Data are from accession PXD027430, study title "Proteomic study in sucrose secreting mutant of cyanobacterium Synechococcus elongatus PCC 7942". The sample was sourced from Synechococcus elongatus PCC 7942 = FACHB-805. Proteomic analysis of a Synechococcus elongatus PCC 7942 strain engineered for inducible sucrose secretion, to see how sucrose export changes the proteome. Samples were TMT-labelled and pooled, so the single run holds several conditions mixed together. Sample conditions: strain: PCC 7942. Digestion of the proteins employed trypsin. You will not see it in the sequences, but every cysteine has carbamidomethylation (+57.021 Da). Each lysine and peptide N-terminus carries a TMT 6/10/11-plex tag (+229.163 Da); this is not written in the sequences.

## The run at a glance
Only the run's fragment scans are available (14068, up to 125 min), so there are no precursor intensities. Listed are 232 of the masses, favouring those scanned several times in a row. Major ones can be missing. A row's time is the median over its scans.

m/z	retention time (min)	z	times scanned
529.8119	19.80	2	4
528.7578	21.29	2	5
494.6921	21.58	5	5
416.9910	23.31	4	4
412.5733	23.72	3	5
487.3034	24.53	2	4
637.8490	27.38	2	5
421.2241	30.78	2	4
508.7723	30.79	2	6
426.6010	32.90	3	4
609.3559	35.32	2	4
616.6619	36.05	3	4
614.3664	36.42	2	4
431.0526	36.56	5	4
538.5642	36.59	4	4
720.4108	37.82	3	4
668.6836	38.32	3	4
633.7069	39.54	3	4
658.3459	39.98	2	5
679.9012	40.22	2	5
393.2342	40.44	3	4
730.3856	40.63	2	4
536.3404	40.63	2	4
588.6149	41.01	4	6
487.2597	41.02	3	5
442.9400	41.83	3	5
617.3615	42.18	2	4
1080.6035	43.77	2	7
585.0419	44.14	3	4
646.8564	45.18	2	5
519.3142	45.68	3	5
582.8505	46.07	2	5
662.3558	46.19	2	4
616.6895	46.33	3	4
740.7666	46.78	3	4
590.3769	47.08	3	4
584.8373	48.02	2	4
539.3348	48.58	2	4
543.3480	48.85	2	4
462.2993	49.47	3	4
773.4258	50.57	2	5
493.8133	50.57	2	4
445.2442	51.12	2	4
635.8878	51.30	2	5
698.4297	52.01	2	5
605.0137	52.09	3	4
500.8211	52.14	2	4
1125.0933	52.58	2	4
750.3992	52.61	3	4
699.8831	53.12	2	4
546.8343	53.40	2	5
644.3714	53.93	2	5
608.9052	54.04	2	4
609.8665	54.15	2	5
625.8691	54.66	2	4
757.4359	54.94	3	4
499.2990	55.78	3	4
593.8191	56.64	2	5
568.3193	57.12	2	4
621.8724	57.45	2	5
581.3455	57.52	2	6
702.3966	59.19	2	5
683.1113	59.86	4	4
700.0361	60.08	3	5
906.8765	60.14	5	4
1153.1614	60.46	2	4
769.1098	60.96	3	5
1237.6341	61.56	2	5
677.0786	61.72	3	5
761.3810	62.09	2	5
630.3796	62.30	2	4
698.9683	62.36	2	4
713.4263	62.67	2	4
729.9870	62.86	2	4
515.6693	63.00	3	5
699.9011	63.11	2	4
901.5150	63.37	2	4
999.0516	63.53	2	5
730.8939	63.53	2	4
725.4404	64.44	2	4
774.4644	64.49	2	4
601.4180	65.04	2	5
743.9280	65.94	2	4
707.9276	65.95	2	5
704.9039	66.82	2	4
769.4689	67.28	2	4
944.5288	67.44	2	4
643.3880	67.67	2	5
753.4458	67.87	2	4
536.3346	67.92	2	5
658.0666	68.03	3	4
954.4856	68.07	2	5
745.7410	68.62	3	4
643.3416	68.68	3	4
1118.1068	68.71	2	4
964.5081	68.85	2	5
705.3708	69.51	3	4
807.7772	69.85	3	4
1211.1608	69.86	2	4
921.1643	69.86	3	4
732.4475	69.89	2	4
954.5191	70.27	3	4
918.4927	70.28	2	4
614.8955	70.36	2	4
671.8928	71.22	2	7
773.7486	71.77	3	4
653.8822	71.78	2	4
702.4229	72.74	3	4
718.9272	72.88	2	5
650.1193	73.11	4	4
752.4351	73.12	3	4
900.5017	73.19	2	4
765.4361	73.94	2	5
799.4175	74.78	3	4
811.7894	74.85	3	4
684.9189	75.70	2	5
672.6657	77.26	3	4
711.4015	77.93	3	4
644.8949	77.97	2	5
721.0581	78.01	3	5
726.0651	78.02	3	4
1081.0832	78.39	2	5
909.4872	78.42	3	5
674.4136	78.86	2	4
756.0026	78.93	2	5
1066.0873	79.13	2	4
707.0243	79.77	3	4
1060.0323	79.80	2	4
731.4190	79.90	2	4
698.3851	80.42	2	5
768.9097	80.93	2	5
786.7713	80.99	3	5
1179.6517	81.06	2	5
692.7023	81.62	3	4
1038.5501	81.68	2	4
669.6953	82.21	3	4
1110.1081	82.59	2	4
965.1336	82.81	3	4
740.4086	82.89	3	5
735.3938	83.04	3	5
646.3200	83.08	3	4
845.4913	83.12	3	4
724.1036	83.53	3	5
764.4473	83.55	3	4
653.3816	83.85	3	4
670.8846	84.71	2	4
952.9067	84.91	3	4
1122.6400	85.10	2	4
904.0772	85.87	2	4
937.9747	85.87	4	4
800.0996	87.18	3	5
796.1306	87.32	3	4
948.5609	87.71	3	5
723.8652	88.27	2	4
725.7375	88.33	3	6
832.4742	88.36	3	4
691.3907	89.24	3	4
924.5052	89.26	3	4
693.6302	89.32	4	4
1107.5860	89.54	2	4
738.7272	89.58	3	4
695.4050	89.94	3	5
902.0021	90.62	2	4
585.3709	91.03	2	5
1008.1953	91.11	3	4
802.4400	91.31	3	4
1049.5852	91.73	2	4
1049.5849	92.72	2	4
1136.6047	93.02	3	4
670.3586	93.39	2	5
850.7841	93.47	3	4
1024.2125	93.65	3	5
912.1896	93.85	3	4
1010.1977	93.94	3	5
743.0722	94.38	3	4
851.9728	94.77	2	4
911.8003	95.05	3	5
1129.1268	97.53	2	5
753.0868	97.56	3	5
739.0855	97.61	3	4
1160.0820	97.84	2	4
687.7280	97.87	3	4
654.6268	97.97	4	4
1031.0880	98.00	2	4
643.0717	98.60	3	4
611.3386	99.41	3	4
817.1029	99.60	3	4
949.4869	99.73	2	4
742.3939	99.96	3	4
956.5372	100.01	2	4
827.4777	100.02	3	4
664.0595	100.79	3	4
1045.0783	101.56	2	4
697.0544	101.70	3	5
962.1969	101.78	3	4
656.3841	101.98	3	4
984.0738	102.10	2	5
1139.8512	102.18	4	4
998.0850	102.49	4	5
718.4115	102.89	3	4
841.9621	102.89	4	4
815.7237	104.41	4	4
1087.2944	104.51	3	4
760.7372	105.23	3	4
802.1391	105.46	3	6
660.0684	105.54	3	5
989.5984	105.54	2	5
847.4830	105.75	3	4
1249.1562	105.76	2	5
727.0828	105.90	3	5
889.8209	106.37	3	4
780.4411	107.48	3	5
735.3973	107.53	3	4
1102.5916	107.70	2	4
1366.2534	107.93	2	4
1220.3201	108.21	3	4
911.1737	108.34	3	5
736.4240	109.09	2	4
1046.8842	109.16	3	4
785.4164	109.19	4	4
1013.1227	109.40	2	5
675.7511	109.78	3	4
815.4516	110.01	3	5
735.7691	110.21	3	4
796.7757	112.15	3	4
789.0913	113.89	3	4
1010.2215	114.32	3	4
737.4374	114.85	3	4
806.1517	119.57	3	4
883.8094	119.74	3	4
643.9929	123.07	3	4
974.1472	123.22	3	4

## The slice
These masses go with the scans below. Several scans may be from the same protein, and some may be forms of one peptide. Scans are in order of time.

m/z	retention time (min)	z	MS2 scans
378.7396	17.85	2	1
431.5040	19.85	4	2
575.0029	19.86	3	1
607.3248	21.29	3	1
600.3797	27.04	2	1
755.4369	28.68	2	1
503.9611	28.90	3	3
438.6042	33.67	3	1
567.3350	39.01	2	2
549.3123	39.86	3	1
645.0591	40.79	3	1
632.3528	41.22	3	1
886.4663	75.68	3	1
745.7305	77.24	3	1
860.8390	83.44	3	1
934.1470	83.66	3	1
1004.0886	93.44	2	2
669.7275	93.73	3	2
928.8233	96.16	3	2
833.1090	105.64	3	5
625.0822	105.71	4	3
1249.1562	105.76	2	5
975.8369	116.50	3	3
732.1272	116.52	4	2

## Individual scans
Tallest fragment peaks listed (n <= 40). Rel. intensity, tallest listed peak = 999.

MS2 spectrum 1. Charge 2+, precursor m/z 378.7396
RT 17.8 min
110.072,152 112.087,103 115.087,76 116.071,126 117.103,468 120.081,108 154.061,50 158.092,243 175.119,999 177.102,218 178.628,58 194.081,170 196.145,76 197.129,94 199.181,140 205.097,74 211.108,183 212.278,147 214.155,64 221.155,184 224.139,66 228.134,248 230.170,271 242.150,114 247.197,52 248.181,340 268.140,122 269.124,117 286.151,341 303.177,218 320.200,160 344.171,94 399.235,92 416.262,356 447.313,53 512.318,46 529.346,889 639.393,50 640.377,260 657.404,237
Match: unknown

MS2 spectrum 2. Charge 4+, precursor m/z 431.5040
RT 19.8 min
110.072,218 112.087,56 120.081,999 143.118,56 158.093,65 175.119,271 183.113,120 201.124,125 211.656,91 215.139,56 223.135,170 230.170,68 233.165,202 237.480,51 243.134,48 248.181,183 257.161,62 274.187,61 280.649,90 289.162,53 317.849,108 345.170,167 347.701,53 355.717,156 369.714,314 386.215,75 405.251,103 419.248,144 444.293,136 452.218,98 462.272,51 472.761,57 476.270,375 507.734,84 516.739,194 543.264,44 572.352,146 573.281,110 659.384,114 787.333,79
Match: GRGTHVNISGAGIVR
Match confidence: 99%
Other possibilities: none found
From: Iron deficiency-induced protein A (idiA, Q31L64)
Matched peaks:
110.072,218[immonium H] 112.087,56[immonium R-17] 120.081,999[?] 143.118,56[?] 158.093,65[y1-17] 175.119,271[y1] 183.113,120[?] 201.124,125[?] 211.656,91[?] 215.139,56[?] 223.135,170[?] 230.170,68[whole tag] 233.165,202[?] 237.480,51[?] 243.134,48[?] 248.181,183[?] 257.161,62[y2-17] 274.187,61[y2] 280.649,90[?] 289.162,53[?] 317.849,108[b7^3+] 345.170,167[?] 347.701,53[?] 355.717,156[?] 369.714,314[b5^2+] 386.215,75[?] 405.251,103[?] 419.248,144[b6^2+] 444.293,136[y4] 452.218,98[?] 462.272,51[?] 472.761,57[?] 476.270,375[b7^2+] 507.734,84[?] 516.739,194[?] 543.264,44[?] 572.352,146[y6] 573.281,110[?] 659.384,114[y7] 787.333,79[?]

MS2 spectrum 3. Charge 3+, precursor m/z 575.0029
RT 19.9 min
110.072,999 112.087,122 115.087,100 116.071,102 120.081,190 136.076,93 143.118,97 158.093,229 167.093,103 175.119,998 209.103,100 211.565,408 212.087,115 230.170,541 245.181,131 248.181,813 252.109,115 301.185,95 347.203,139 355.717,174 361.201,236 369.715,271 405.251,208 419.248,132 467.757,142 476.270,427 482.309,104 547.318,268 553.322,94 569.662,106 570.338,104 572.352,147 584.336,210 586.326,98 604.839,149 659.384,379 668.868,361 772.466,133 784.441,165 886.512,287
The same neutral mass as scan 2, at another charge and at about the same time. The peaks in common include that scan's b5^2+, b6^2+, b7^2+, y1, y6 and y7.
Match: GRGTHVNISGAGIVR
Match confidence: 99%
Other possibilities: none found
From: Iron deficiency-induced protein A (idiA, Q31L64)
Matched peaks:
110.072,999[immonium H] 112.087,122[immonium R-17] 115.087,100[?] 116.071,102[?] 120.081,190[?] 136.076,93[?] 143.118,97[?] 158.093,229[y1-17] 167.093,103[?] 175.119,998[y1] 209.103,100[?] 211.565,408[?] 212.087,115[?] 230.170,541[whole tag] 245.181,131[?] 248.181,813[?] 252.109,115[?] 301.185,95[b4^2+] 347.203,139[?] 355.717,174[?] 361.201,236[b5-17^2+] 369.715,271[b5^2+] 405.251,208[?] 419.248,132[b6^2+] 467.757,142[b7-17^2+] 476.270,427[b7^2+] 482.309,104[b3-18] 547.318,268[?] 553.322,94[?] 569.662,106[?] 570.338,104[?] 572.352,147[y6] 584.336,210[b4-17] 586.326,98[?] 604.839,149[b10^2+] 659.384,379[y7] 668.868,361[b12^2+] 772.466,133[y8] 784.441,165[?] 886.512,287[y9]

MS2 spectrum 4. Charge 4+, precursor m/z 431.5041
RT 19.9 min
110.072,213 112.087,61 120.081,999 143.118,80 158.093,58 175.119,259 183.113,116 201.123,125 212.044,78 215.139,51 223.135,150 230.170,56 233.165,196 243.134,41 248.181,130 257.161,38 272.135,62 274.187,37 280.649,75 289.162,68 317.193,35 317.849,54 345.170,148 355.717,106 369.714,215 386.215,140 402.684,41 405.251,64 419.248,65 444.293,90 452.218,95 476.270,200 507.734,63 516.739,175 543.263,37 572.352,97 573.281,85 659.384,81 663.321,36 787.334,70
The same precursor as scan 2 and at about the same time. Recurring here: that scan's b6^2+, b7^2+, b7^3+, y1, y2, y4, y6 and y7.
Match: GRGTHVNISGAGIVR
Match confidence: 99%
Other possibilities: none found
From: Iron deficiency-induced protein A (idiA, Q31L64)
Matched peaks:
110.072,213[immonium H] 112.087,61[immonium R-17] 120.081,999[?] 143.118,80[?] 158.093,58[y1-17] 175.119,259[y1] 183.113,116[?] 201.123,125[?] 212.044,78[?] 215.139,51[?] 223.135,150[?] 230.170,56[whole tag] 233.165,196[?] 243.134,41[?] 248.181,130[?] 257.161,38[y2-17] 272.135,62[?] 274.187,37[y2] 280.649,75[?] 289.162,68[?] 317.193,35[?] 317.849,54[b7^3+] 345.170,148[?] 355.717,106[?] 369.714,215[b5^2+] 386.215,140[?] 402.684,41[?] 405.251,64[?] 419.248,65[b6^2+] 444.293,90[y4] 452.218,95[?] 476.270,200[b7^2+] 507.734,63[?] 516.739,175[?] 543.263,37[?] 572.352,97[y6] 573.281,85[?] 659.384,81[y7] 663.321,36[?] 787.334,70[?]

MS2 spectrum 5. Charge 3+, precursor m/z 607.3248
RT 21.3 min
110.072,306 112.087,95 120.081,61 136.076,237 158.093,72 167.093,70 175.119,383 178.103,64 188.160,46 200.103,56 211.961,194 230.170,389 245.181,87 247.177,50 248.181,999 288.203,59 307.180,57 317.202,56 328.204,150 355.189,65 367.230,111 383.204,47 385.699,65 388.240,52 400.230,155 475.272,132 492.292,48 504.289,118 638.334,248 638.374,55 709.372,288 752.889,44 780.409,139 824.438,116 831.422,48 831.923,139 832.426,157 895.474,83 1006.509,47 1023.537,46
Match: SASYAAQAGEVRPQR
Match confidence: 99%
Other possibilities: none found
From: Uncharacterized protein (Synpcc7942_2281, Q31KV8)
Matched peaks:
110.072,306[?] 112.087,95[immonium R-17] 120.081,61[?] 136.076,237[immonium Y] 158.093,72[y1-17] 167.093,70[?] 175.119,383[y1] 178.103,64[?] 188.160,46[?] 200.103,56[internal AQ] 211.961,194[?] 230.170,389[whole tag] 245.181,87[?] 247.177,50[?] 248.181,999[?] 288.203,59[?] 307.180,57[?] 317.202,56[b1] 328.204,150[y5^2+] 355.189,65[?] 367.230,111[?] 383.204,47[y3-17] 385.699,65[?] 388.240,52[b2] 400.230,155[y3] 475.272,132[b3] 492.292,48[?] 504.289,118[?] 638.334,248[b4] 638.374,55[y5-17] 709.372,288[b5] 752.889,44[?] 780.409,139[b6] 824.438,116[y7-17] 831.422,48[?] 831.923,139[?] 832.426,157[?] 895.474,83[y8-17] 1006.509,47[?] 1023.537,46[y9-17]

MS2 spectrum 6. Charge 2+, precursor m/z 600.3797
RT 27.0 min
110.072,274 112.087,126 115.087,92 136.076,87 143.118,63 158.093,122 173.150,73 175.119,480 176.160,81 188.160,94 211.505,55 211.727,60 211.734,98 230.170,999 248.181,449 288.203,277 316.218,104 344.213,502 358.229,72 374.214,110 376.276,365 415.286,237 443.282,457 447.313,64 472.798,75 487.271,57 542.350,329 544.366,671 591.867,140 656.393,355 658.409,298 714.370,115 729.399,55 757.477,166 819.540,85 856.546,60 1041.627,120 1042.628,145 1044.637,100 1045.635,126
Match: NVVNPAK
Match confidence: 99%
Other possibilities: none found
From: Cytochrome c6 (petJ, P25935)
Matched peaks:
110.072,274[?] 112.087,126[?] 115.087,92[?] 136.076,87[?] 143.118,63[?] 158.093,122[?] 173.150,73[?] 175.119,480[?] 176.160,81[?] 188.160,94[?] 211.505,55[?] 211.727,60[?] 211.734,98[?] 230.170,999[whole tag] 248.181,449[?] 288.203,277[?] 316.218,104[a1] 344.213,502[b1] 358.229,72[?] 374.214,110[?] 376.276,365[y1] 415.286,237[a2] 443.282,457[b2] 447.313,64[y2] 472.798,75[?] 487.271,57[?] 542.350,329[b3] 544.366,671[y3] 591.867,140[precursor-17^2+] 656.393,355[b4] 658.409,298[y4] 714.370,115[?] 729.399,55[?] 757.477,166[y5] 819.540,85[?] 856.546,60[y6] 1041.627,120[?] 1042.628,145[?] 1044.637,100[?] 1045.635,126[?]

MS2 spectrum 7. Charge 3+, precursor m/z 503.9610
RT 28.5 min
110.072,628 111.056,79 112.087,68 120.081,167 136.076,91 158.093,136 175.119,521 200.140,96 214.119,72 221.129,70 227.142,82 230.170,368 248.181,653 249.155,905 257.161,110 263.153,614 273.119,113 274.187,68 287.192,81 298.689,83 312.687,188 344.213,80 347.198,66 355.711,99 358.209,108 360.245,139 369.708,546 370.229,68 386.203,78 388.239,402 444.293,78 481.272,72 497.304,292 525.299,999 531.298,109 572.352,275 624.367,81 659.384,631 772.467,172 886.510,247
Against scan 3, the neutral mass is about 213.13 Da lighter. Recurring here: scan 3's y1, y6, y7, y8 and y9. Shifted by that mass, divided by the ion's charge: scan 3's b5^2+ to 263.153 (b3^2+ here), b6^2+ to 312.687 (b4^2+ here), b7^2+ to 369.708 (b5^2+ here).
Match: GTHVNISGAGIVR
Match confidence: 99%
Other possibilities: none found
From: Iron deficiency-induced protein A (idiA, Q31L64)
Matched peaks:
110.072,628[immonium H] 111.056,79[?] 112.087,68[immonium R-17] 120.081,167[?] 136.076,91[?] 158.093,136[y1-17] 175.119,521[y1] 200.140,96[?] 214.119,72[internal VN] 221.129,70[?] 227.142,82[?] 230.170,368[whole tag] 248.181,653[?] 249.155,905[?] 257.161,110[y2-17] 263.153,614[b3^2+] 273.119,113[internal SGAG] 274.187,68[y2] 287.192,81[b1] 298.689,83[?] 312.687,188[b4^2+] 344.213,80[?] 347.198,66[?] 355.711,99[?] 358.209,108[?] 360.245,139[a2] 369.708,546[b5^2+] 370.229,68[b2-18] 386.203,78[?] 388.239,402[b2] 444.293,78[y4] 481.272,72[?] 497.304,292[a3] 525.299,999[b3] 531.298,109[?] 572.352,275[y6] 624.367,81[b4] 659.384,631[y7] 772.467,172[y8] 886.510,247[y9]

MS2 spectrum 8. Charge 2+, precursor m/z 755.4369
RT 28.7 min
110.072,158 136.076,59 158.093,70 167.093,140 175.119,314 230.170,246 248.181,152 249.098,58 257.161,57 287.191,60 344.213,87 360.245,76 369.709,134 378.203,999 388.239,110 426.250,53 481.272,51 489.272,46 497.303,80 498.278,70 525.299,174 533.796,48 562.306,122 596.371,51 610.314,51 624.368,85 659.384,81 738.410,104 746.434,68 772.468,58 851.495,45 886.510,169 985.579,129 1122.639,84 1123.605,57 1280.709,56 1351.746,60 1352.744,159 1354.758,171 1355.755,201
The same neutral mass as scan 7, in a different charge state and at about the same time. The peaks in common include scan 7's b1, b2, b3, b4, y1, y7, y8 and y9.
Match: GTHVNISGAGIVR
Match confidence: 99%
Other possibilities: none found
From: Iron deficiency-induced protein A (idiA, Q31L64)
Matched peaks:
110.072,158[immonium H] 136.076,59[?] 158.093,70[y1-17] 167.093,140[?] 175.119,314[y1] 230.170,246[whole tag] 248.181,152[?] 249.098,58[?] 257.161,57[y2-17] 287.191,60[b1] 344.213,87[?] 360.245,76[a2] 369.709,134[?] 378.203,999[?] 388.239,110[b2] 426.250,53[b6^2+] 481.272,51[?] 489.272,46[b8-18^2+] 497.303,80[a3] 498.278,70[b8^2+] 525.299,174[b3] 533.796,48[b9^2+] 562.306,122[b10^2+] 596.371,51[a4] 610.314,51[?] 624.368,85[b4] 659.384,81[y7] 738.410,104[b5] 746.434,68[precursor-18^2+] 772.468,58[y8] 851.495,45[b6] 886.510,169[y9] 985.579,129[y10] 1122.639,84[y11] 1123.605,57[b10] 1280.709,56[?] 1351.746,60[?] 1352.744,159[?] 1354.758,171[?] 1355.755,201[?]

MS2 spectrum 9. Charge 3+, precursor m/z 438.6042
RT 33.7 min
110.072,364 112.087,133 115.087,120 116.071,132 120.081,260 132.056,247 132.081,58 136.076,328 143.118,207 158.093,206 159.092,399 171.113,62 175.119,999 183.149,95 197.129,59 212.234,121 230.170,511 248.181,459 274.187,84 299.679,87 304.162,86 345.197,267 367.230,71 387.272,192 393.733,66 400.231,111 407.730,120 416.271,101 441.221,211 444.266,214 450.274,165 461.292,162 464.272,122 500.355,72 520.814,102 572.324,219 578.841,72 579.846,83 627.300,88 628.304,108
Match: WRNQILVR
Match confidence: 99%
Other possibilities: none found
From: Iron deficiency-induced protein A (idiA, Q31L64)
Matched peaks:
110.072,364[?] 112.087,133[immonium R-17] 115.087,120[?] 116.071,132[?] 120.081,260[?] 132.056,247[?] 132.081,58[?] 136.076,328[?] 143.118,207[?] 158.093,206[y1-17] 159.092,399[immonium W] 171.113,62[?] 175.119,999[y1] 183.149,95[?] 197.129,59[?] 212.234,121[?] 230.170,511[whole tag] 248.181,459[?] 274.187,84[y2] 299.679,87[?] 304.162,86[?] 345.197,267[?] 367.230,71[?] 387.272,192[y3] 393.733,66[?] 400.231,111[?] 407.730,120[b4^2+] 416.271,101[?] 441.221,211[?] 444.266,214[?] 450.274,165[?] 461.292,162[?] 464.272,122[b5^2+] 500.355,72[y4] 520.814,102[b6^2+] 572.324,219[?] 578.841,72[?] 579.846,83[?] 627.300,88[?] 628.304,108[?]

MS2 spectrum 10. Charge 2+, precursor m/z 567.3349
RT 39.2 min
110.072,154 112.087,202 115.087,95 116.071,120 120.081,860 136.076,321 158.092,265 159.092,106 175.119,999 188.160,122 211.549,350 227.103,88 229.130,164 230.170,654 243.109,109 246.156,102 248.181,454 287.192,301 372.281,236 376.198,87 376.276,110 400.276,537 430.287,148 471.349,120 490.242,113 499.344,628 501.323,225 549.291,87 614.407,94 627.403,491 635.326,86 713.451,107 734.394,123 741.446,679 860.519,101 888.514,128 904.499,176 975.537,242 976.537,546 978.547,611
Match: GLVQNFAR
Match confidence: 99%
Other possibilities: none found
From: Iron deficiency-induced protein A (idiA, Q31L64)
Matched peaks:
110.072,154[?] 112.087,202[immonium R-17] 115.087,95[?] 116.071,120[?] 120.081,860[immonium F] 136.076,321[?] 158.092,265[y1-17] 159.092,106[?] 175.119,999[y1] 188.160,122[?] 211.549,350[?] 227.103,88[?] 229.130,164[y2-17] 230.170,654[whole tag] 243.109,109[internal QN] 246.156,102[y2] 248.181,454[?] 287.192,301[b1] 372.281,236[a2] 376.198,87[y3-17] 376.276,110[?] 400.276,537[b2] 430.287,148[?] 471.349,120[a3] 490.242,113[y4-17] 499.344,628[b3] 501.323,225[?] 549.291,87[?] 614.407,94[?] 627.403,491[b4] 635.326,86[y5] 713.451,107[a5] 734.394,123[y6] 741.446,679[b5] 860.519,101[a6] 888.514,128[b6] 904.499,176[?] 975.537,242[?] 976.537,546[?] 978.547,611[?]

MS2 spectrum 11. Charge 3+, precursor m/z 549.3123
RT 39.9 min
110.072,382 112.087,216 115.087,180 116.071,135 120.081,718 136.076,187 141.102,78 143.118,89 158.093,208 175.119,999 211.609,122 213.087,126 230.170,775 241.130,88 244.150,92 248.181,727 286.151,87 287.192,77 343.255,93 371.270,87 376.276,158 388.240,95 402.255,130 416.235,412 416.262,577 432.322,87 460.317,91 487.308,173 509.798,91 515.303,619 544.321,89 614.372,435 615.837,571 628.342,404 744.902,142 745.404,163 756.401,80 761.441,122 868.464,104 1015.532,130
Match: GEVVFTRPDLQR
Match confidence: 99%
Other possibilities: none found
From: Uncharacterized protein (Synpcc7942_2281, Q31KV8)
Matched peaks:
110.072,382[?] 112.087,216[immonium R-17] 115.087,180[?] 116.071,135[?] 120.081,718[immonium F] 136.076,187[?] 141.102,78[?] 143.118,89[?] 158.093,208[y1-17] 175.119,999[y1] 211.609,122[?] 213.087,126[internal PD] 230.170,775[whole tag] 241.130,88[?] 244.150,92[?] 248.181,727[?] 286.151,87[y2-17] 287.192,77[b1] 343.255,93[?] 371.270,87[?] 376.276,158[?] 388.240,95[a2] 402.255,130[?] 416.235,412[b2] 416.262,577[y3] 432.322,87[?] 460.317,91[?] 487.308,173[a3] 509.798,91[b7^2+] 515.303,619[b3] 544.321,89[?] 614.372,435[b4] 615.837,571[b9^2+] 628.342,404[y5] 744.902,142[?] 745.404,163[?] 756.401,80[?] 761.441,122[b5] 868.464,104[y7-17] 1015.532,130[y8-17]

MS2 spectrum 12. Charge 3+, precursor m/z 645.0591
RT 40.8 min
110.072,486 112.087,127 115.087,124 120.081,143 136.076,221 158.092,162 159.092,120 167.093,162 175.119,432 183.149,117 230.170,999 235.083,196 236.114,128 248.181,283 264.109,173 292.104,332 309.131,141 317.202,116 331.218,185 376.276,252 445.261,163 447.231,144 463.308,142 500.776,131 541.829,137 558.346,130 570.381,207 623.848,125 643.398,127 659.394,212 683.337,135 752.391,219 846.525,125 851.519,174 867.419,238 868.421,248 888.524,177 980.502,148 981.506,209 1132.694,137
Match: SQLTPGIRPPSPPK
Match confidence: 99%
Other possibilities: none found
From: Uncharacterized protein (Synpcc7942_2281, Q31KV8)
Matched peaks:
110.072,486[?] 112.087,127[immonium R-17] 115.087,124[?] 120.081,143[?] 136.076,221[?] 158.092,162[?] 159.092,120[?] 167.093,162[?] 175.119,432[?] 183.149,117[?] 230.170,999[whole tag] 235.083,196[?] 236.114,128[?] 248.181,283[?] 264.109,173[?] 292.104,332[?] 309.131,141[?] 317.202,116[b1] 331.218,185[?] 376.276,252[y1] 445.261,163[b2] 447.231,144[?] 463.308,142[?] 500.776,131[?] 541.829,137[b8^2+] 558.346,130[b3] 570.381,207[y3] 623.848,125[?] 643.398,127[?] 659.394,212[b4] 683.337,135[?] 752.391,219[?] 846.525,125[?] 851.519,174[y6] 867.419,238[?] 868.421,248[?] 888.524,177[?] 980.502,148[?] 981.506,209[?] 1132.694,137[?]

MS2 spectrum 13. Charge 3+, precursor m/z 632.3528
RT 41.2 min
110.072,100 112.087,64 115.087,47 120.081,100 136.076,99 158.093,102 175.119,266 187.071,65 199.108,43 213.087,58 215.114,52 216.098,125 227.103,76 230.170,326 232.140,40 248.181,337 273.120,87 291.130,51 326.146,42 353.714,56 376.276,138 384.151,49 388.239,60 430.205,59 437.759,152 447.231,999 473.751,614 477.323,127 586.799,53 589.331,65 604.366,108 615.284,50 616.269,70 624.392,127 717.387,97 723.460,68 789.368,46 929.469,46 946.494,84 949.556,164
Match: GRYQPDPEVFTK
Match confidence: 90%
Other possibilities: none found
From: Uncharacterized protein (Synpcc7942_2281, Q31KV8)
Matched peaks:
110.072,100[?] 112.087,64[immonium R-17] 115.087,47[?] 120.081,100[immonium F] 136.076,99[immonium Y] 158.093,102[?] 175.119,266[?] 187.071,65[?] 199.108,43[?] 213.087,58[?] 215.114,52[?] 216.098,125[?] 227.103,76[?] 230.170,326[whole tag] 232.140,40[?] 248.181,337[?] 273.120,87[?] 291.130,51[?] 326.146,42[?] 353.714,56[?] 376.276,138[y1] 384.151,49[?] 388.239,60[?] 430.205,59[?] 437.759,152[?] 447.231,999[?] 473.751,614[b6^2+] 477.323,127[y2] 586.799,53[b8^2+] 589.331,65[b3-17] 604.366,108[?] 615.284,50[?] 616.269,70[?] 624.392,127[y3] 717.387,97[b4-17] 723.460,68[y4] 789.368,46[?] 929.469,46[b6-17] 946.494,84[b6] 949.556,164[y6]

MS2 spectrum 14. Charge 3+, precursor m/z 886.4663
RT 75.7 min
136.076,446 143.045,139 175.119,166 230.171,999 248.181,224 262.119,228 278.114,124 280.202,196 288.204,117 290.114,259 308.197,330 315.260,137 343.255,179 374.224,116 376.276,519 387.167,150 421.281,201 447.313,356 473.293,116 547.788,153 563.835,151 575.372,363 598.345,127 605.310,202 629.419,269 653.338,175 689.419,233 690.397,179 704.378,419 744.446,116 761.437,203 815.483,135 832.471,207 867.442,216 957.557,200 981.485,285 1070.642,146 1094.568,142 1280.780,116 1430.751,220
Match: SSSNVYNLSLTGEMIAADGAAK
Match confidence: 99%
Other possibilities: none found
From: Iron deficiency-induced protein A (idiA, Q31L64)
Matched peaks:
136.076,446[immonium Y] 143.045,139[?] 175.119,166[?] 230.171,999[whole tag] 248.181,224[?] 262.119,228[?] 278.114,124[?] 280.202,196[?] 288.204,117[?] 290.114,259[?] 308.197,330[?] 315.260,137[?] 343.255,179[?] 374.224,116[?] 376.276,519[y1] 387.167,150[?] 421.281,201[?] 447.313,356[y2] 473.293,116[?] 547.788,153[?] 563.835,151[?] 575.372,363[y4] 598.345,127[?] 605.310,202[b4] 629.419,269[?] 653.338,175[?] 689.419,233[?] 690.397,179[y5] 704.378,419[b5] 744.446,116[?] 761.437,203[y6] 815.483,135[?] 832.471,207[y7] 867.442,216[b6] 957.557,200[?] 981.485,285[b7] 1070.642,146[?] 1094.568,142[b8] 1280.780,116[?] 1430.751,220[?]

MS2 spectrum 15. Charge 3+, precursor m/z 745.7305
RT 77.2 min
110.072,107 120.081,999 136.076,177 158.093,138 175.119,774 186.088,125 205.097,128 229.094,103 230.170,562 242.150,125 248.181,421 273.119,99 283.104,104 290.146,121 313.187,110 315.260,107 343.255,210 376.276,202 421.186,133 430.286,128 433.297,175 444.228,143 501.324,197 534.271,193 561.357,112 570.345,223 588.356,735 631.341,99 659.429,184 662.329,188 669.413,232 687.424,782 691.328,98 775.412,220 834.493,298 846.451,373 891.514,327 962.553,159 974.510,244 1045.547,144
Match: ISASVFGANNAQALQLMDR
Match confidence: 99%
Other possibilities: none found
From: Iron deficiency-induced protein A (idiA, Q31L64)
Matched peaks:
110.072,107[?] 120.081,999[immonium F] 136.076,177[?] 158.093,138[y1-17] 175.119,774[y1] 186.088,125[internal AN] 205.097,128[internal FG] 229.094,103[internal NN] 230.170,562[whole tag] 242.150,125[internal LQ] 248.181,421[?] 273.119,99[y2-17] 283.104,104[?] 290.146,121[y2] 313.187,110[internal QAL] 315.260,107[a1] 343.255,210[b1] 376.276,202[?] 421.186,133[y3] 430.286,128[b2] 433.297,175[?] 444.228,143[?] 501.324,197[b3] 534.271,193[y4] 561.357,112[?] 570.345,223[b4-18] 588.356,735[b4] 631.341,99[?] 659.429,184[a5] 662.329,188[y5] 669.413,232[b5-18] 687.424,782[b5] 691.328,98[?] 775.412,220[y6] 834.493,298[b6] 846.451,373[y7] 891.514,327[b7] 962.553,159[b8] 974.510,244[y8] 1045.547,144[y9]

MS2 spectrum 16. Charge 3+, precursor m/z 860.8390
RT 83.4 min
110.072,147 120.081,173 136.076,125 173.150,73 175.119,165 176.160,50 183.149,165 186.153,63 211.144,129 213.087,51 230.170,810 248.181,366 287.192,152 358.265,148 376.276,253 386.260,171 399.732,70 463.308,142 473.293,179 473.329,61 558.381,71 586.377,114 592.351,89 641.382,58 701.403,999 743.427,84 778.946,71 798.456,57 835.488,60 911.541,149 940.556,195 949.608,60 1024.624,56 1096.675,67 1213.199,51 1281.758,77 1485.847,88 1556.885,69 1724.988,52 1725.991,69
Match: GVSLDPILAGFGQFKESK
Match confidence: 99%
Other possibilities: none found
From: Iron deficiency-induced protein A (idiA, Q31L64)
Matched peaks:
110.072,147[?] 120.081,173[immonium F] 136.076,125[?] 173.150,73[?] 175.119,165[?] 176.160,50[?] 183.149,165[internal PI-28] 186.153,63[?] 211.144,129[internal PI] 213.087,51[internal DP] 230.170,810[whole tag] 248.181,366[?] 287.192,152[b1] 358.265,148[a2] 376.276,253[y1] 386.260,171[b2] 399.732,70[?] 463.308,142[y2] 473.293,179[b3] 473.329,61[?] 558.381,71[a4] 586.377,114[b4] 592.351,89[y3] 641.382,58[y7^2+] 701.403,999[b5] 743.427,84[y9^2+] 778.946,71[y10^2+] 798.456,57[b6] 835.488,60[y11^2+] 911.541,149[b7] 940.556,195[y13^2+] 949.608,60[y4] 1024.624,56[b8] 1096.675,67[y5] 1213.199,51[?] 1281.758,77[y7] 1485.847,88[y9] 1556.885,69[y10] 1724.988,52[?] 1725.991,69[?]

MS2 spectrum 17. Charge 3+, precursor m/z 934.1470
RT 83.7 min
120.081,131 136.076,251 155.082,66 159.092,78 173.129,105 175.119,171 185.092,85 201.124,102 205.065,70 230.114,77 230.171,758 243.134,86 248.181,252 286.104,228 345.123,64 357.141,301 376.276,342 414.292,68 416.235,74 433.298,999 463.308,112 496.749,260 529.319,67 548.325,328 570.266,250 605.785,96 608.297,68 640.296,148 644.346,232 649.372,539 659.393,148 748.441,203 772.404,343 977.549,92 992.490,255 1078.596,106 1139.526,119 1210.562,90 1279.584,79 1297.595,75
Match: ADLDQYGM[Oxidation]ASIEAITTQVTNGK
Match confidence: 90%
Other possibilities: none found
From: Cytochrome c6 (petJ, P25935)
Matched peaks:
120.081,131[?] 136.076,251[immonium Y] 155.082,66[?] 159.092,78[?] 173.129,105[?] 175.119,171[?] 185.092,85[?] 201.124,102[?] 205.065,70[?] 230.114,77[?] 230.171,758[whole tag] 243.134,86[?] 248.181,252[?] 286.104,228[?] 345.123,64[?] 357.141,301[?] 376.276,342[y1] 414.292,68[?] 416.235,74[b2] 433.298,999[y2] 463.308,112[?] 496.749,260[?] 529.319,67[b3] 548.325,328[?] 570.266,250[?] 605.785,96[?] 608.297,68[?] 640.296,148[?] 644.346,232[b4] 649.372,539[?] 659.393,148[?] 748.441,203[?] 772.404,343[b5] 977.549,92[?] 992.490,255[b7] 1078.596,106[?] 1139.526,119[b8] 1210.562,90[b9] 1279.584,79[b10-18] 1297.595,75[b10]

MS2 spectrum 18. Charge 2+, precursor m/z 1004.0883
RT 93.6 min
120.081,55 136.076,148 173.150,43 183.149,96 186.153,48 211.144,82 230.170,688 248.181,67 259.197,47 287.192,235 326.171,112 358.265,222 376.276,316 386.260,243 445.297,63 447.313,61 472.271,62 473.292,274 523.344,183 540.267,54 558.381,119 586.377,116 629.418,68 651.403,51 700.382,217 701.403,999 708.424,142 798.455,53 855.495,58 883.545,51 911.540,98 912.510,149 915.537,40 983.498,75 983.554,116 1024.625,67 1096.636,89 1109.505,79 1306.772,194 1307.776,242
Against scan 16, the neutral mass is about 573.33 Da lighter. Shared peaks include that scan's b2, b3, b4, b5, b6, b7, b8 and y1. Shifted by that mass: scan 16's y5 to 523.344 (y2 here), y7 to 708.424 (y4 here), y9 to 912.510 (y6 here), y10 to 983.554 (y7 here).
Match: GVSLDPILAGFGQFK
Match confidence: 99%
Other possibilities: none found
From: Iron deficiency-induced protein A (idiA, Q31L64)
Matched peaks:
120.081,55[immonium F] 136.076,148[?] 173.150,43[?] 183.149,96[internal PI-28] 186.153,48[?] 211.144,82[internal PI] 230.170,688[whole tag] 248.181,67[?] 259.197,47[a1] 287.192,235[b1] 326.171,112[internal LDP] 358.265,222[a2] 376.276,316[y1] 386.260,243[b2] 445.297,63[a3] 447.313,61[?] 472.271,62[?] 473.292,274[b3] 523.344,183[y2] 540.267,54[?] 558.381,119[a4] 586.377,116[b4] 629.418,68[?] 651.403,51[y3] 700.382,217[?] 701.403,999[b5] 708.424,142[y4] 798.455,53[b6] 855.495,58[y5] 883.545,51[a7] 911.540,98[b7] 912.510,149[y6] 915.537,40[?] 983.498,75[?] 983.554,116[y7] 1024.625,67[b8] 1096.636,89[y8] 1109.505,79[?] 1306.772,194[y10] 1307.776,242[y10 13C]

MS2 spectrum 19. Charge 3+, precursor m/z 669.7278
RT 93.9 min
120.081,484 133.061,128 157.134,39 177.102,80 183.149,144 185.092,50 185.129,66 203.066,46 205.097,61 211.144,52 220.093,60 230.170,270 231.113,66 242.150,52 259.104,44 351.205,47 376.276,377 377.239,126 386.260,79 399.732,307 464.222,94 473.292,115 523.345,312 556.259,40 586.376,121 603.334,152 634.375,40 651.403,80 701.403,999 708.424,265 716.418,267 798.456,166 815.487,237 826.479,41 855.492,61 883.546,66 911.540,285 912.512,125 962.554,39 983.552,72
The same neutral mass as scan 18, at another charge and at about the same time. Recurring here: that scan's b7, y1, y2, y3, y4, y5, y6 and y7.
Match: GVSLDPILAGFGQFK
Match confidence: 99%
Other possibilities: none found
From: Iron deficiency-induced protein A (idiA, Q31L64)
Matched peaks:
120.081,484[immonium F] 133.061,128[?] 157.134,39[internal LA-28] 177.102,80[internal GF-28] 183.149,144[internal PI-28] 185.092,50[?] 185.129,66[internal LA] 203.066,46[?] 205.097,61[internal GF] 211.144,52[internal PI] 220.093,60[?] 230.170,270[whole tag] 231.113,66[?] 242.150,52[internal LAG] 259.104,44[?] 351.205,47[?] 376.276,377[y1] 377.239,126[?] 386.260,79[b2] 399.732,307[?] 464.222,94[?] 473.292,115[b3] 523.345,312[y2] 556.259,40[?] 586.376,121[b4] 603.334,152[?] 634.375,40[y3-17] 651.403,80[y3] 701.403,999[b5] 708.424,265[y4] 716.418,267[?] 798.456,166[b6] 815.487,237[?] 826.479,41[?] 855.492,61[y5] 883.546,66[a7] 911.540,285[b7] 912.512,125[y6] 962.554,39[?] 983.552,72[y7]
Likely co-fragmented peptide: FPELVFTGSN, 2+, precursor 670.36. Ions: y1 133.061 | y2 220.093 | b3 603.334 | b4 716.418 | b5 815.487 | b6 962.554

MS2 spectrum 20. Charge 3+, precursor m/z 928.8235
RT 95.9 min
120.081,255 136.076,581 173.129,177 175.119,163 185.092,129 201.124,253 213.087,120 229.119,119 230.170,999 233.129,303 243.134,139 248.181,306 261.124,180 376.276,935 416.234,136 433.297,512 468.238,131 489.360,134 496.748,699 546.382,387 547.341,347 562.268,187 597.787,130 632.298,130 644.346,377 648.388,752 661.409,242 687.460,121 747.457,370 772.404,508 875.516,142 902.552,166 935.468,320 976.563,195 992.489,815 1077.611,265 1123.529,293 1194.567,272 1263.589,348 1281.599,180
Compared with scan 17, the neutral mass is about 15.97 Da lighter. The peaks in common include scan 17's b2, b4, b5, b7, y1 and y2. Shifted by that mass: that scan's b9 to 1194.567, b10 to 1281.599.
Match: ADLDQYGMASIEAITTQVTNGK
Match confidence: 99%
Other possibilities: none found
From: Cytochrome c6 (petJ, P25935)
Matched peaks:
120.081,255[?] 136.076,581[immonium Y] 173.129,177[internal SI-28] 175.119,163[?] 185.092,129[?] 201.124,253[internal SI] 213.087,120[?] 229.119,119[internal DL] 230.170,999[whole tag] 233.129,303[?] 243.134,139[internal IE] 248.181,306[?] 261.124,180[?] 376.276,935[y1] 416.234,136[b2] 433.297,512[y2] 468.238,131[?] 489.360,134[?] 496.748,699[?] 546.382,387[?] 547.341,347[y3] 562.268,187[?] 597.787,130[?] 632.298,130[?] 644.346,377[b4] 648.388,752[y4] 661.409,242[?] 687.460,121[?] 747.457,370[y5] 772.404,508[b5] 875.516,142[y6] 902.552,166[?] 935.468,320[b6] 976.563,195[y7] 992.489,815[b7] 1077.611,265[y8] 1123.529,293[b8] 1194.567,272[b9] 1263.589,348[b10-18] 1281.599,180[b10]

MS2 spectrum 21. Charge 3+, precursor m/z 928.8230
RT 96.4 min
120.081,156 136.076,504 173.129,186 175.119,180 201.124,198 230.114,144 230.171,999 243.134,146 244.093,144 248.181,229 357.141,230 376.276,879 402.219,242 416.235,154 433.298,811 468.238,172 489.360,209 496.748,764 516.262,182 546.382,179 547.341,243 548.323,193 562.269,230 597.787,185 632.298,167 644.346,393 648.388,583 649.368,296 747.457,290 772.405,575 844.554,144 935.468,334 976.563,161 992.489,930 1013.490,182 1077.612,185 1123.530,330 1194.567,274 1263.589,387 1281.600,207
Same precursor as scan 20 and at about the same time. The peaks in common include that scan's b10, y1, y2, y3, y4, y5, y7 and y8.
Match: ADLDQYGMASIEAITTQVTNGK
Match confidence: 99%
Other possibilities: none found
From: Cytochrome c6 (petJ, P25935)
Matched peaks:
120.081,156[?] 136.076,504[immonium Y] 173.129,186[internal SI-28] 175.119,180[?] 201.124,198[internal SI] 230.114,144[internal TQ] 230.171,999[whole tag] 243.134,146[internal IE] 244.093,144[internal DQ] 248.181,229[?] 357.141,230[?] 376.276,879[y1] 402.219,242[?] 416.235,154[b2] 433.298,811[y2] 468.238,172[?] 489.360,209[?] 496.748,764[?] 516.262,182[?] 546.382,179[?] 547.341,243[y3] 548.323,193[?] 562.269,230[?] 597.787,185[?] 632.298,167[?] 644.346,393[b4] 648.388,583[y4] 649.368,296[?] 747.457,290[y5] 772.405,575[b5] 844.554,144[?] 935.468,334[b6] 976.563,161[y7] 992.489,930[b7] 1013.490,182[?] 1077.612,185[y8] 1123.530,330[b8] 1194.567,274[b9] 1263.589,387[b10-18] 1281.600,207[b10]

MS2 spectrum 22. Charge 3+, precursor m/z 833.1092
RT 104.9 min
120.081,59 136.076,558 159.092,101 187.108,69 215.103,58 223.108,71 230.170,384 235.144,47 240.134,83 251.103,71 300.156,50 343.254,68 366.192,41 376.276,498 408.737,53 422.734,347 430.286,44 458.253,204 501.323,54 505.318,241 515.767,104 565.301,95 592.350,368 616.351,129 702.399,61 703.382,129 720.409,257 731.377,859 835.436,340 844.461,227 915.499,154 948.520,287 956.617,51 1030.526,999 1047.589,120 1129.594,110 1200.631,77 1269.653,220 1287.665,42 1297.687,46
Match: LSADDIADVASYVLDQSEK
Match confidence: 99%
Other possibilities: none found
From: Cytochrome c6 (petJ, P25935)
Matched peaks:
120.081,59[?] 136.076,558[immonium Y] 159.092,101[?] 187.108,69[internal DV-28] 215.103,58[internal DV] 223.108,71[internal SY-28] 230.170,384[whole tag] 235.144,47[?] 240.134,83[?] 251.103,71[internal SY] 300.156,50[internal DIA] 343.254,68[b1] 366.192,41[?] 376.276,498[y1] 408.737,53[?] 422.734,347[?] 430.286,44[b2] 458.253,204[?] 501.323,54[b3] 505.318,241[y2] 515.767,104[?] 565.301,95[?] 592.350,368[y3] 616.351,129[b4] 702.399,61[y4-18] 703.382,129[y4-17] 720.409,257[y4] 731.377,859[b5] 835.436,340[y5] 844.461,227[b6] 915.499,154[b7] 948.520,287[y6] 956.617,51[?] 1030.526,999[b8] 1047.589,120[y7] 1129.594,110[b9] 1200.631,77[b10] 1269.653,220[b11-18] 1287.665,42[b11] 1297.687,46[y9]

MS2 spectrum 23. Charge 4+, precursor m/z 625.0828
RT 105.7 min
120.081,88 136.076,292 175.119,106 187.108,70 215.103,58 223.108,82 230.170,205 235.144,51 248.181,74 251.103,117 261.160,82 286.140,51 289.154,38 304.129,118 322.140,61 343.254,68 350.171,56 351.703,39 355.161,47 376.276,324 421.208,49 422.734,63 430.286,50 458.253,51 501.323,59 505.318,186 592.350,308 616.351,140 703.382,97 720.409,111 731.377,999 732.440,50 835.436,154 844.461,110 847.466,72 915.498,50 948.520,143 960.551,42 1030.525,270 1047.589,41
Same neutral mass as scan 22, at another charge. The peaks in common include scan 22's b8, y1, y2, y3, y4, y5, y6 and y7.
Match: LSADDIADVASYVLDQSEK
Match confidence: 99%
Other possibilities: none found
From: Cytochrome c6 (petJ, P25935)
Matched peaks:
120.081,88[?] 136.076,292[immonium Y] 175.119,106[?] 187.108,70[internal DV-28] 215.103,58[internal DV] 223.108,82[internal SY-28] 230.170,205[whole tag] 235.144,51[?] 248.181,74[?] 251.103,117[internal SY] 261.160,82[?] 286.140,51[internal ADV] 289.154,38[?] 304.129,118[internal ASY-18] 322.140,61[internal ASY] 343.254,68[b1] 350.171,56[internal SYV] 351.703,39[y4-18^2+] 355.161,47[?] 376.276,324[y1] 421.208,49[internal VASY] 422.734,63[?] 430.286,50[b2] 458.253,51[?] 501.323,59[b3] 505.318,186[y2] 592.350,308[y3] 616.351,140[b4] 703.382,97[y4-17] 720.409,111[y4] 731.377,999[b5] 732.440,50[?] 835.436,154[y5] 844.461,110[b6] 847.466,72[?] 915.498,50[b7] 948.520,143[y6] 960.551,42[?] 1030.525,270[b8] 1047.589,41[y7]

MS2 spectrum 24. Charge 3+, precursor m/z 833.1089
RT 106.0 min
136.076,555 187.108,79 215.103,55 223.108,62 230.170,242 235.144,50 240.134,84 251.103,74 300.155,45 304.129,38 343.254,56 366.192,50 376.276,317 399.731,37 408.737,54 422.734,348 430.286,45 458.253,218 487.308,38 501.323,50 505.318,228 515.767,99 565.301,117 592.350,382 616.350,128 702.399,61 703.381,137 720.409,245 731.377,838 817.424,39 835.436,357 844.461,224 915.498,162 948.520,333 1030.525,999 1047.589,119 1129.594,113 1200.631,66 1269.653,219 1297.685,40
The same precursor as scan 22. The peaks in common include that scan's y1, y2, y3, y4, y5, y6, y7 and y9.
Match: LSADDIADVASYVLDQSEK
Match confidence: 99%
Other possibilities: none found
From: Cytochrome c6 (petJ, P25935)
Matched peaks:
136.076,555[immonium Y] 187.108,79[internal DV-28] 215.103,55[internal DV] 223.108,62[internal SY-28] 230.170,242[whole tag] 235.144,50[?] 240.134,84[?] 251.103,74[internal SY] 300.155,45[internal DIA] 304.129,38[?] 343.254,56[b1] 366.192,50[?] 376.276,317[y1] 399.731,37[?] 408.737,54[?] 422.734,348[?] 430.286,45[b2] 458.253,218[?] 487.308,38[y2-18] 501.323,50[b3] 505.318,228[y2] 515.767,99[?] 565.301,117[?] 592.350,382[y3] 616.350,128[b4] 702.399,61[y4-18] 703.381,137[y4-17] 720.409,245[y4] 731.377,838[b5] 817.424,39[y5-18] 835.436,357[y5] 844.461,224[b6] 915.498,162[b7] 948.520,333[y6] 1030.525,999[b8] 1047.589,119[y7] 1129.594,113[b9] 1200.631,66[b10] 1269.653,219[b11-18] 1297.685,40[y9]

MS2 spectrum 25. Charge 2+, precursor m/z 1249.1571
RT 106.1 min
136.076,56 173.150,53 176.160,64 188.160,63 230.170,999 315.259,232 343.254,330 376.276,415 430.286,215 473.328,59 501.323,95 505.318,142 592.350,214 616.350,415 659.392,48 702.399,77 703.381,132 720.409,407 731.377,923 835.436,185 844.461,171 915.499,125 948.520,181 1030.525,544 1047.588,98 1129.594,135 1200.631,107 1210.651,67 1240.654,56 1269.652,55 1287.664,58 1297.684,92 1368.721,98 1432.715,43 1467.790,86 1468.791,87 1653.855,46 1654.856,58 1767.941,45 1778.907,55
Same neutral mass as scan 23, at another charge and at about the same time. The peaks in common include that scan's b8, y1, y2, y3, y4, y5, y6 and y7.
Match: LSADDIADVASYVLDQSEK
Match confidence: 99%
Other possibilities: none found
From: Cytochrome c6 (petJ, P25935)
Matched peaks:
136.076,56[immonium Y] 173.150,53[?] 176.160,64[?] 188.160,63[?] 230.170,999[whole tag] 315.259,232[a1] 343.254,330[b1] 376.276,415[y1] 430.286,215[b2] 473.328,59[a3] 501.323,95[b3] 505.318,142[y2] 592.350,214[y3] 616.350,415[b4] 659.392,48[?] 702.399,77[y4-18] 703.381,132[y4-17] 720.409,407[y4] 731.377,923[b5] 835.436,185[y5] 844.461,171[b6] 915.499,125[b7] 948.520,181[y6] 1030.525,544[b8] 1047.588,98[y7] 1129.594,135[b9] 1200.631,107[b10] 1210.651,67[y8] 1240.654,56[precursor-17^2+] 1269.652,55[b11-18] 1287.664,58[b11] 1297.684,92[y9] 1368.721,98[y10] 1432.715,43[b12-18] 1467.790,86[y11] 1468.791,87[y11 13C] 1653.855,46[y13] 1654.856,58[y13 13C] 1767.941,45[?] 1778.907,55[?]

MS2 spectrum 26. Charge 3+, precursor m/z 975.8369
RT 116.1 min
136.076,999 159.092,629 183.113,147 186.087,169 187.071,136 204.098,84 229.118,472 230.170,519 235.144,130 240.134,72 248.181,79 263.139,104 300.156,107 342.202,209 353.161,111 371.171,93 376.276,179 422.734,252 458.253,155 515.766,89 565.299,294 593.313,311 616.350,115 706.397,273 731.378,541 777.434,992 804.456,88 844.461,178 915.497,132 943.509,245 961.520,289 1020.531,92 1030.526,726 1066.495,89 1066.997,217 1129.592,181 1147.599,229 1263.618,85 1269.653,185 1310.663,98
Against scan 22, this peptide measures about 428.18 Da heavier. Shared peaks include that scan's b4, b5, b6, b7, b8 and b9. Shifted by that mass: scan 22's y1 to 804.456 (y5 here), y3 to 1020.531 (y7 here), y5 to 1263.618 (y9 here).
Match: LSADDIADVASYVLDQSEKGWQG
Match confidence: 90%
Other possibilities: none found
From: Cytochrome c6 (petJ, P25935)
Matched peaks:
136.076,999[immonium Y] 159.092,629[immonium W] 183.113,147[?] 186.087,169[y2-18] 187.071,136[y2-17] 204.098,84[y2] 229.118,472[internal DI] 230.170,519[whole tag] 235.144,130[internal YV-28] 240.134,72[?] 248.181,79[?] 263.139,104[internal YV] 300.156,107[internal DIA] 342.202,209[?] 353.161,111[?] 371.171,93[?] 376.276,179[?] 422.734,252[?] 458.253,155[y6-18^2+] 515.766,89[?] 565.299,294[?] 593.313,311[?] 616.350,115[b4] 706.397,273[?] 731.378,541[b5] 777.434,992[?] 804.456,88[y5] 844.461,178[b6] 915.497,132[b7] 943.509,245[?] 961.520,289[?] 1020.531,92[y7] 1030.526,726[b8] 1066.495,89[?] 1066.997,217[?] 1129.592,181[b9] 1147.599,229[?] 1263.618,85[y9] 1269.653,185[b11-18] 1310.663,98[?]

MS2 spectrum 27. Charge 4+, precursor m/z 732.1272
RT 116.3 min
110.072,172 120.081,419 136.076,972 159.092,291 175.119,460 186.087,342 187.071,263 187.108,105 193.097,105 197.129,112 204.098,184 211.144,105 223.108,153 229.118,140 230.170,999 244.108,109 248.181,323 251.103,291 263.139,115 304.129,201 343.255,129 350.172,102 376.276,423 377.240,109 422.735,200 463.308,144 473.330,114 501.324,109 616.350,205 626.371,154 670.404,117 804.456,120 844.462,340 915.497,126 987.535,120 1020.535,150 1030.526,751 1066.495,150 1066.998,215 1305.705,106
Same neutral mass as scan 26, in a different charge state and at about the same time. The peaks in common include scan 26's b4, b6, b7, b8, y2, y5 and y7.
Match: LSADDIADVASYVLDQSEKGWQG
Match confidence: 90%
Other possibilities: none found
From: Cytochrome c6 (petJ, P25935)
Matched peaks:
110.072,172[?] 120.081,419[?] 136.076,972[immonium Y] 159.092,291[immonium W] 175.119,460[?] 186.087,342[y2-18] 187.071,263[y2-17] 187.108,105[?] 193.097,105[?] 197.129,112[?] 204.098,184[y2] 211.144,105[?] 223.108,153[?] 229.118,140[?] 230.170,999[whole tag] 244.108,109[?] 248.181,323[?] 251.103,291[?] 263.139,115[?] 304.129,201[?] 343.255,129[b1] 350.172,102[internal SYV] 376.276,423[?] 377.240,109[?] 422.735,200[?] 463.308,144[?] 473.330,114[a3] 501.324,109[b3] 616.350,205[b4] 626.371,154[?] 670.404,117[?] 804.456,120[y5] 844.462,340[b6] 915.497,126[b7] 987.535,120[?] 1020.535,150[y7] 1030.526,751[b8] 1066.495,150[?] 1066.998,215[?] 1305.705,106[?]

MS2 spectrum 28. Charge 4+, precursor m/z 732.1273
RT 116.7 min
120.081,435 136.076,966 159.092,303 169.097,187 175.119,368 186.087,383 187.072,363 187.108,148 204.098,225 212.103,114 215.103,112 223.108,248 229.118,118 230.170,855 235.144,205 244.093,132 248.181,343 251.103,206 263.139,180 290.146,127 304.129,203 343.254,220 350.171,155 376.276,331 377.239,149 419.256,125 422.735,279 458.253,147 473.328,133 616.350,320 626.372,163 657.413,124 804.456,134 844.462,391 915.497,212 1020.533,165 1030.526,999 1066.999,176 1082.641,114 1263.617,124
The same precursor as scan 27 and at about the same time. The peaks in common include scan 27's b1, b4, b6, b7, b8, y2, y5 and y7.
Match: LSADDIADVASYVLDQSEKGWQG
Match confidence: 90%
Other possibilities: none found
From: Cytochrome c6 (petJ, P25935)
Matched peaks:
120.081,435[?] 136.076,966[immonium Y] 159.092,303[immonium W] 169.097,187[?] 175.119,368[?] 186.087,383[y2-18] 187.072,363[y2-17] 187.108,148[internal DV-28] 204.098,225[y2] 212.103,114[?] 215.103,112[internal DV] 223.108,248[internal SY-28] 229.118,118[internal DI] 230.170,855[whole tag] 235.144,205[internal YV-28] 244.093,132[internal DQ] 248.181,343[?] 251.103,206[internal SY] 263.139,180[internal YV] 290.146,127[?] 304.129,203[?] 343.254,220[b1] 350.171,155[internal SYV] 376.276,331[?] 377.239,149[?] 419.256,125[?] 422.735,279[?] 458.253,147[?] 473.328,133[a3] 616.350,320[b4] 626.372,163[?] 657.413,124[?] 804.456,134[y5] 844.462,391[b6] 915.497,212[b7] 1020.533,165[y7] 1030.526,999[b8] 1066.999,176[?] 1082.641,114[?] 1263.617,124[y9]

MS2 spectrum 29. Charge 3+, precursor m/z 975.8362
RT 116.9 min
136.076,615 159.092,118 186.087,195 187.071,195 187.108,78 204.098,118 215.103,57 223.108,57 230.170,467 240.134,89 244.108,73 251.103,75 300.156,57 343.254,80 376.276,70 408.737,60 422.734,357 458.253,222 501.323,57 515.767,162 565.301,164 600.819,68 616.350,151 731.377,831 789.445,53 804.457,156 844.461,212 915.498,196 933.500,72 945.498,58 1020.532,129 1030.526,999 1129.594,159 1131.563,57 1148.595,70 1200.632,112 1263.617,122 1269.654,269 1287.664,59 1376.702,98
Same precursor as scan 26. Shared peaks include scan 26's b6, b7, b8, b9, y2, y5, y7 and y9.
Match: LSADDIADVASYVLDQSEKGWQG
Match confidence: 99%
Other possibilities: none found
From: Cytochrome c6 (petJ, P25935)
Matched peaks:
136.076,615[immonium Y] 159.092,118[immonium W] 186.087,195[y2-18] 187.071,195[y2-17] 187.108,78[internal DV-28] 204.098,118[y2] 215.103,57[internal DV] 223.108,57[internal SY-28] 230.170,467[whole tag] 240.134,89[?] 244.108,73[internal GW] 251.103,75[internal SY] 300.156,57[internal DIA] 343.254,80[b1] 376.276,70[?] 408.737,60[?] 422.734,357[?] 458.253,222[y6-18^2+] 501.323,57[b3] 515.767,162[?] 565.301,164[?] 600.819,68[?] 616.350,151[b4] 731.377,831[b5] 789.445,53[?] 804.457,156[y5] 844.461,212[b6] 915.498,196[b7] 933.500,72[y6] 945.498,58[?] 1020.532,129[y7] 1030.526,999[b8] 1129.594,159[b9] 1131.563,57[y8-17] 1148.595,70[y8] 1200.632,112[b10] 1263.617,122[y9] 1269.654,269[b11-18] 1287.664,59[b11] 1376.702,98[y10]

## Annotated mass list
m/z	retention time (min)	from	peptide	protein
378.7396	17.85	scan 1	unlabelled	-
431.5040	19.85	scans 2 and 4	GRGTHVNISGAGIVR	idiA
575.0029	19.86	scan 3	GRGTHVNISGAGIVR	idiA
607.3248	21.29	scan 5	SASYAAQAGEVRPQR	Uncharacterized protein (Q31KV8)
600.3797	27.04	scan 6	NVVNPAK	petJ
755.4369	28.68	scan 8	GTHVNISGAGIVR	idiA
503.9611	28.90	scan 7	GTHVNISGAGIVR	idiA
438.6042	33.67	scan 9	WRNQILVR	idiA
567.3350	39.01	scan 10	GLVQNFAR	idiA
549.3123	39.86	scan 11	GEVVFTRPDLQR	Uncharacterized protein (Q31KV8)
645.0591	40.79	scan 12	SQLTPGIRPPSPPK	Uncharacterized protein (Q31KV8)
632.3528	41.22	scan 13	GRYQPDPEVFTK	Uncharacterized protein (Q31KV8)
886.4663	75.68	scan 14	SSSNVYNLSLTGEMIAADGAAK	idiA
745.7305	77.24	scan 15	ISASVFGANNAQALQLMDR	idiA
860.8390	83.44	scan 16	GVSLDPILAGFGQFKESK	idiA
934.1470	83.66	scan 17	ADLDQYGM[Oxidation]ASIEAITTQVTNGK	petJ
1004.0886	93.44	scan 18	GVSLDPILAGFGQFK	idiA
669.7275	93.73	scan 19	GVSLDPILAGFGQFK	idiA
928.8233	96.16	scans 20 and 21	ADLDQYGMASIEAITTQVTNGK	petJ
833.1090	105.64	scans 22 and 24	LSADDIADVASYVLDQSEK	petJ
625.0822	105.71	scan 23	LSADDIADVASYVLDQSEK	petJ
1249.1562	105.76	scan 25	LSADDIADVASYVLDQSEK	petJ
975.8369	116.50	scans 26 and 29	LSADDIADVASYVLDQSEKGWQG	petJ
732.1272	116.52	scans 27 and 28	LSADDIADVASYVLDQSEKGWQG	petJ

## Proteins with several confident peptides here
- Scans 2, 3, 4, 7, 8, 9, 10, 14, 15, 16, 18 and 19: 8 peptides of Iron deficiency-induced protein A (idiA, Q31L64). These scans cover residues 169-198, 205-212, 267-281 and 317-353 of its 357 residues.
- Scans 5, 11, 12 and 13: 4 peptides of Uncharacterized protein (Synpcc7942_2281, Q31KV8). These scans cover residues 69-80, 145-158, 170-181 and 262-276 of its 318 residues.
- Scans 6, 17, 20, 21, 22, 23, 24, 25, 26, 27, 28 and 29: 4 peptides of Cytochrome c6 (petJ, P25935). These scans cover residues 47-53, 58-79 and 89-111 of its 111 residues.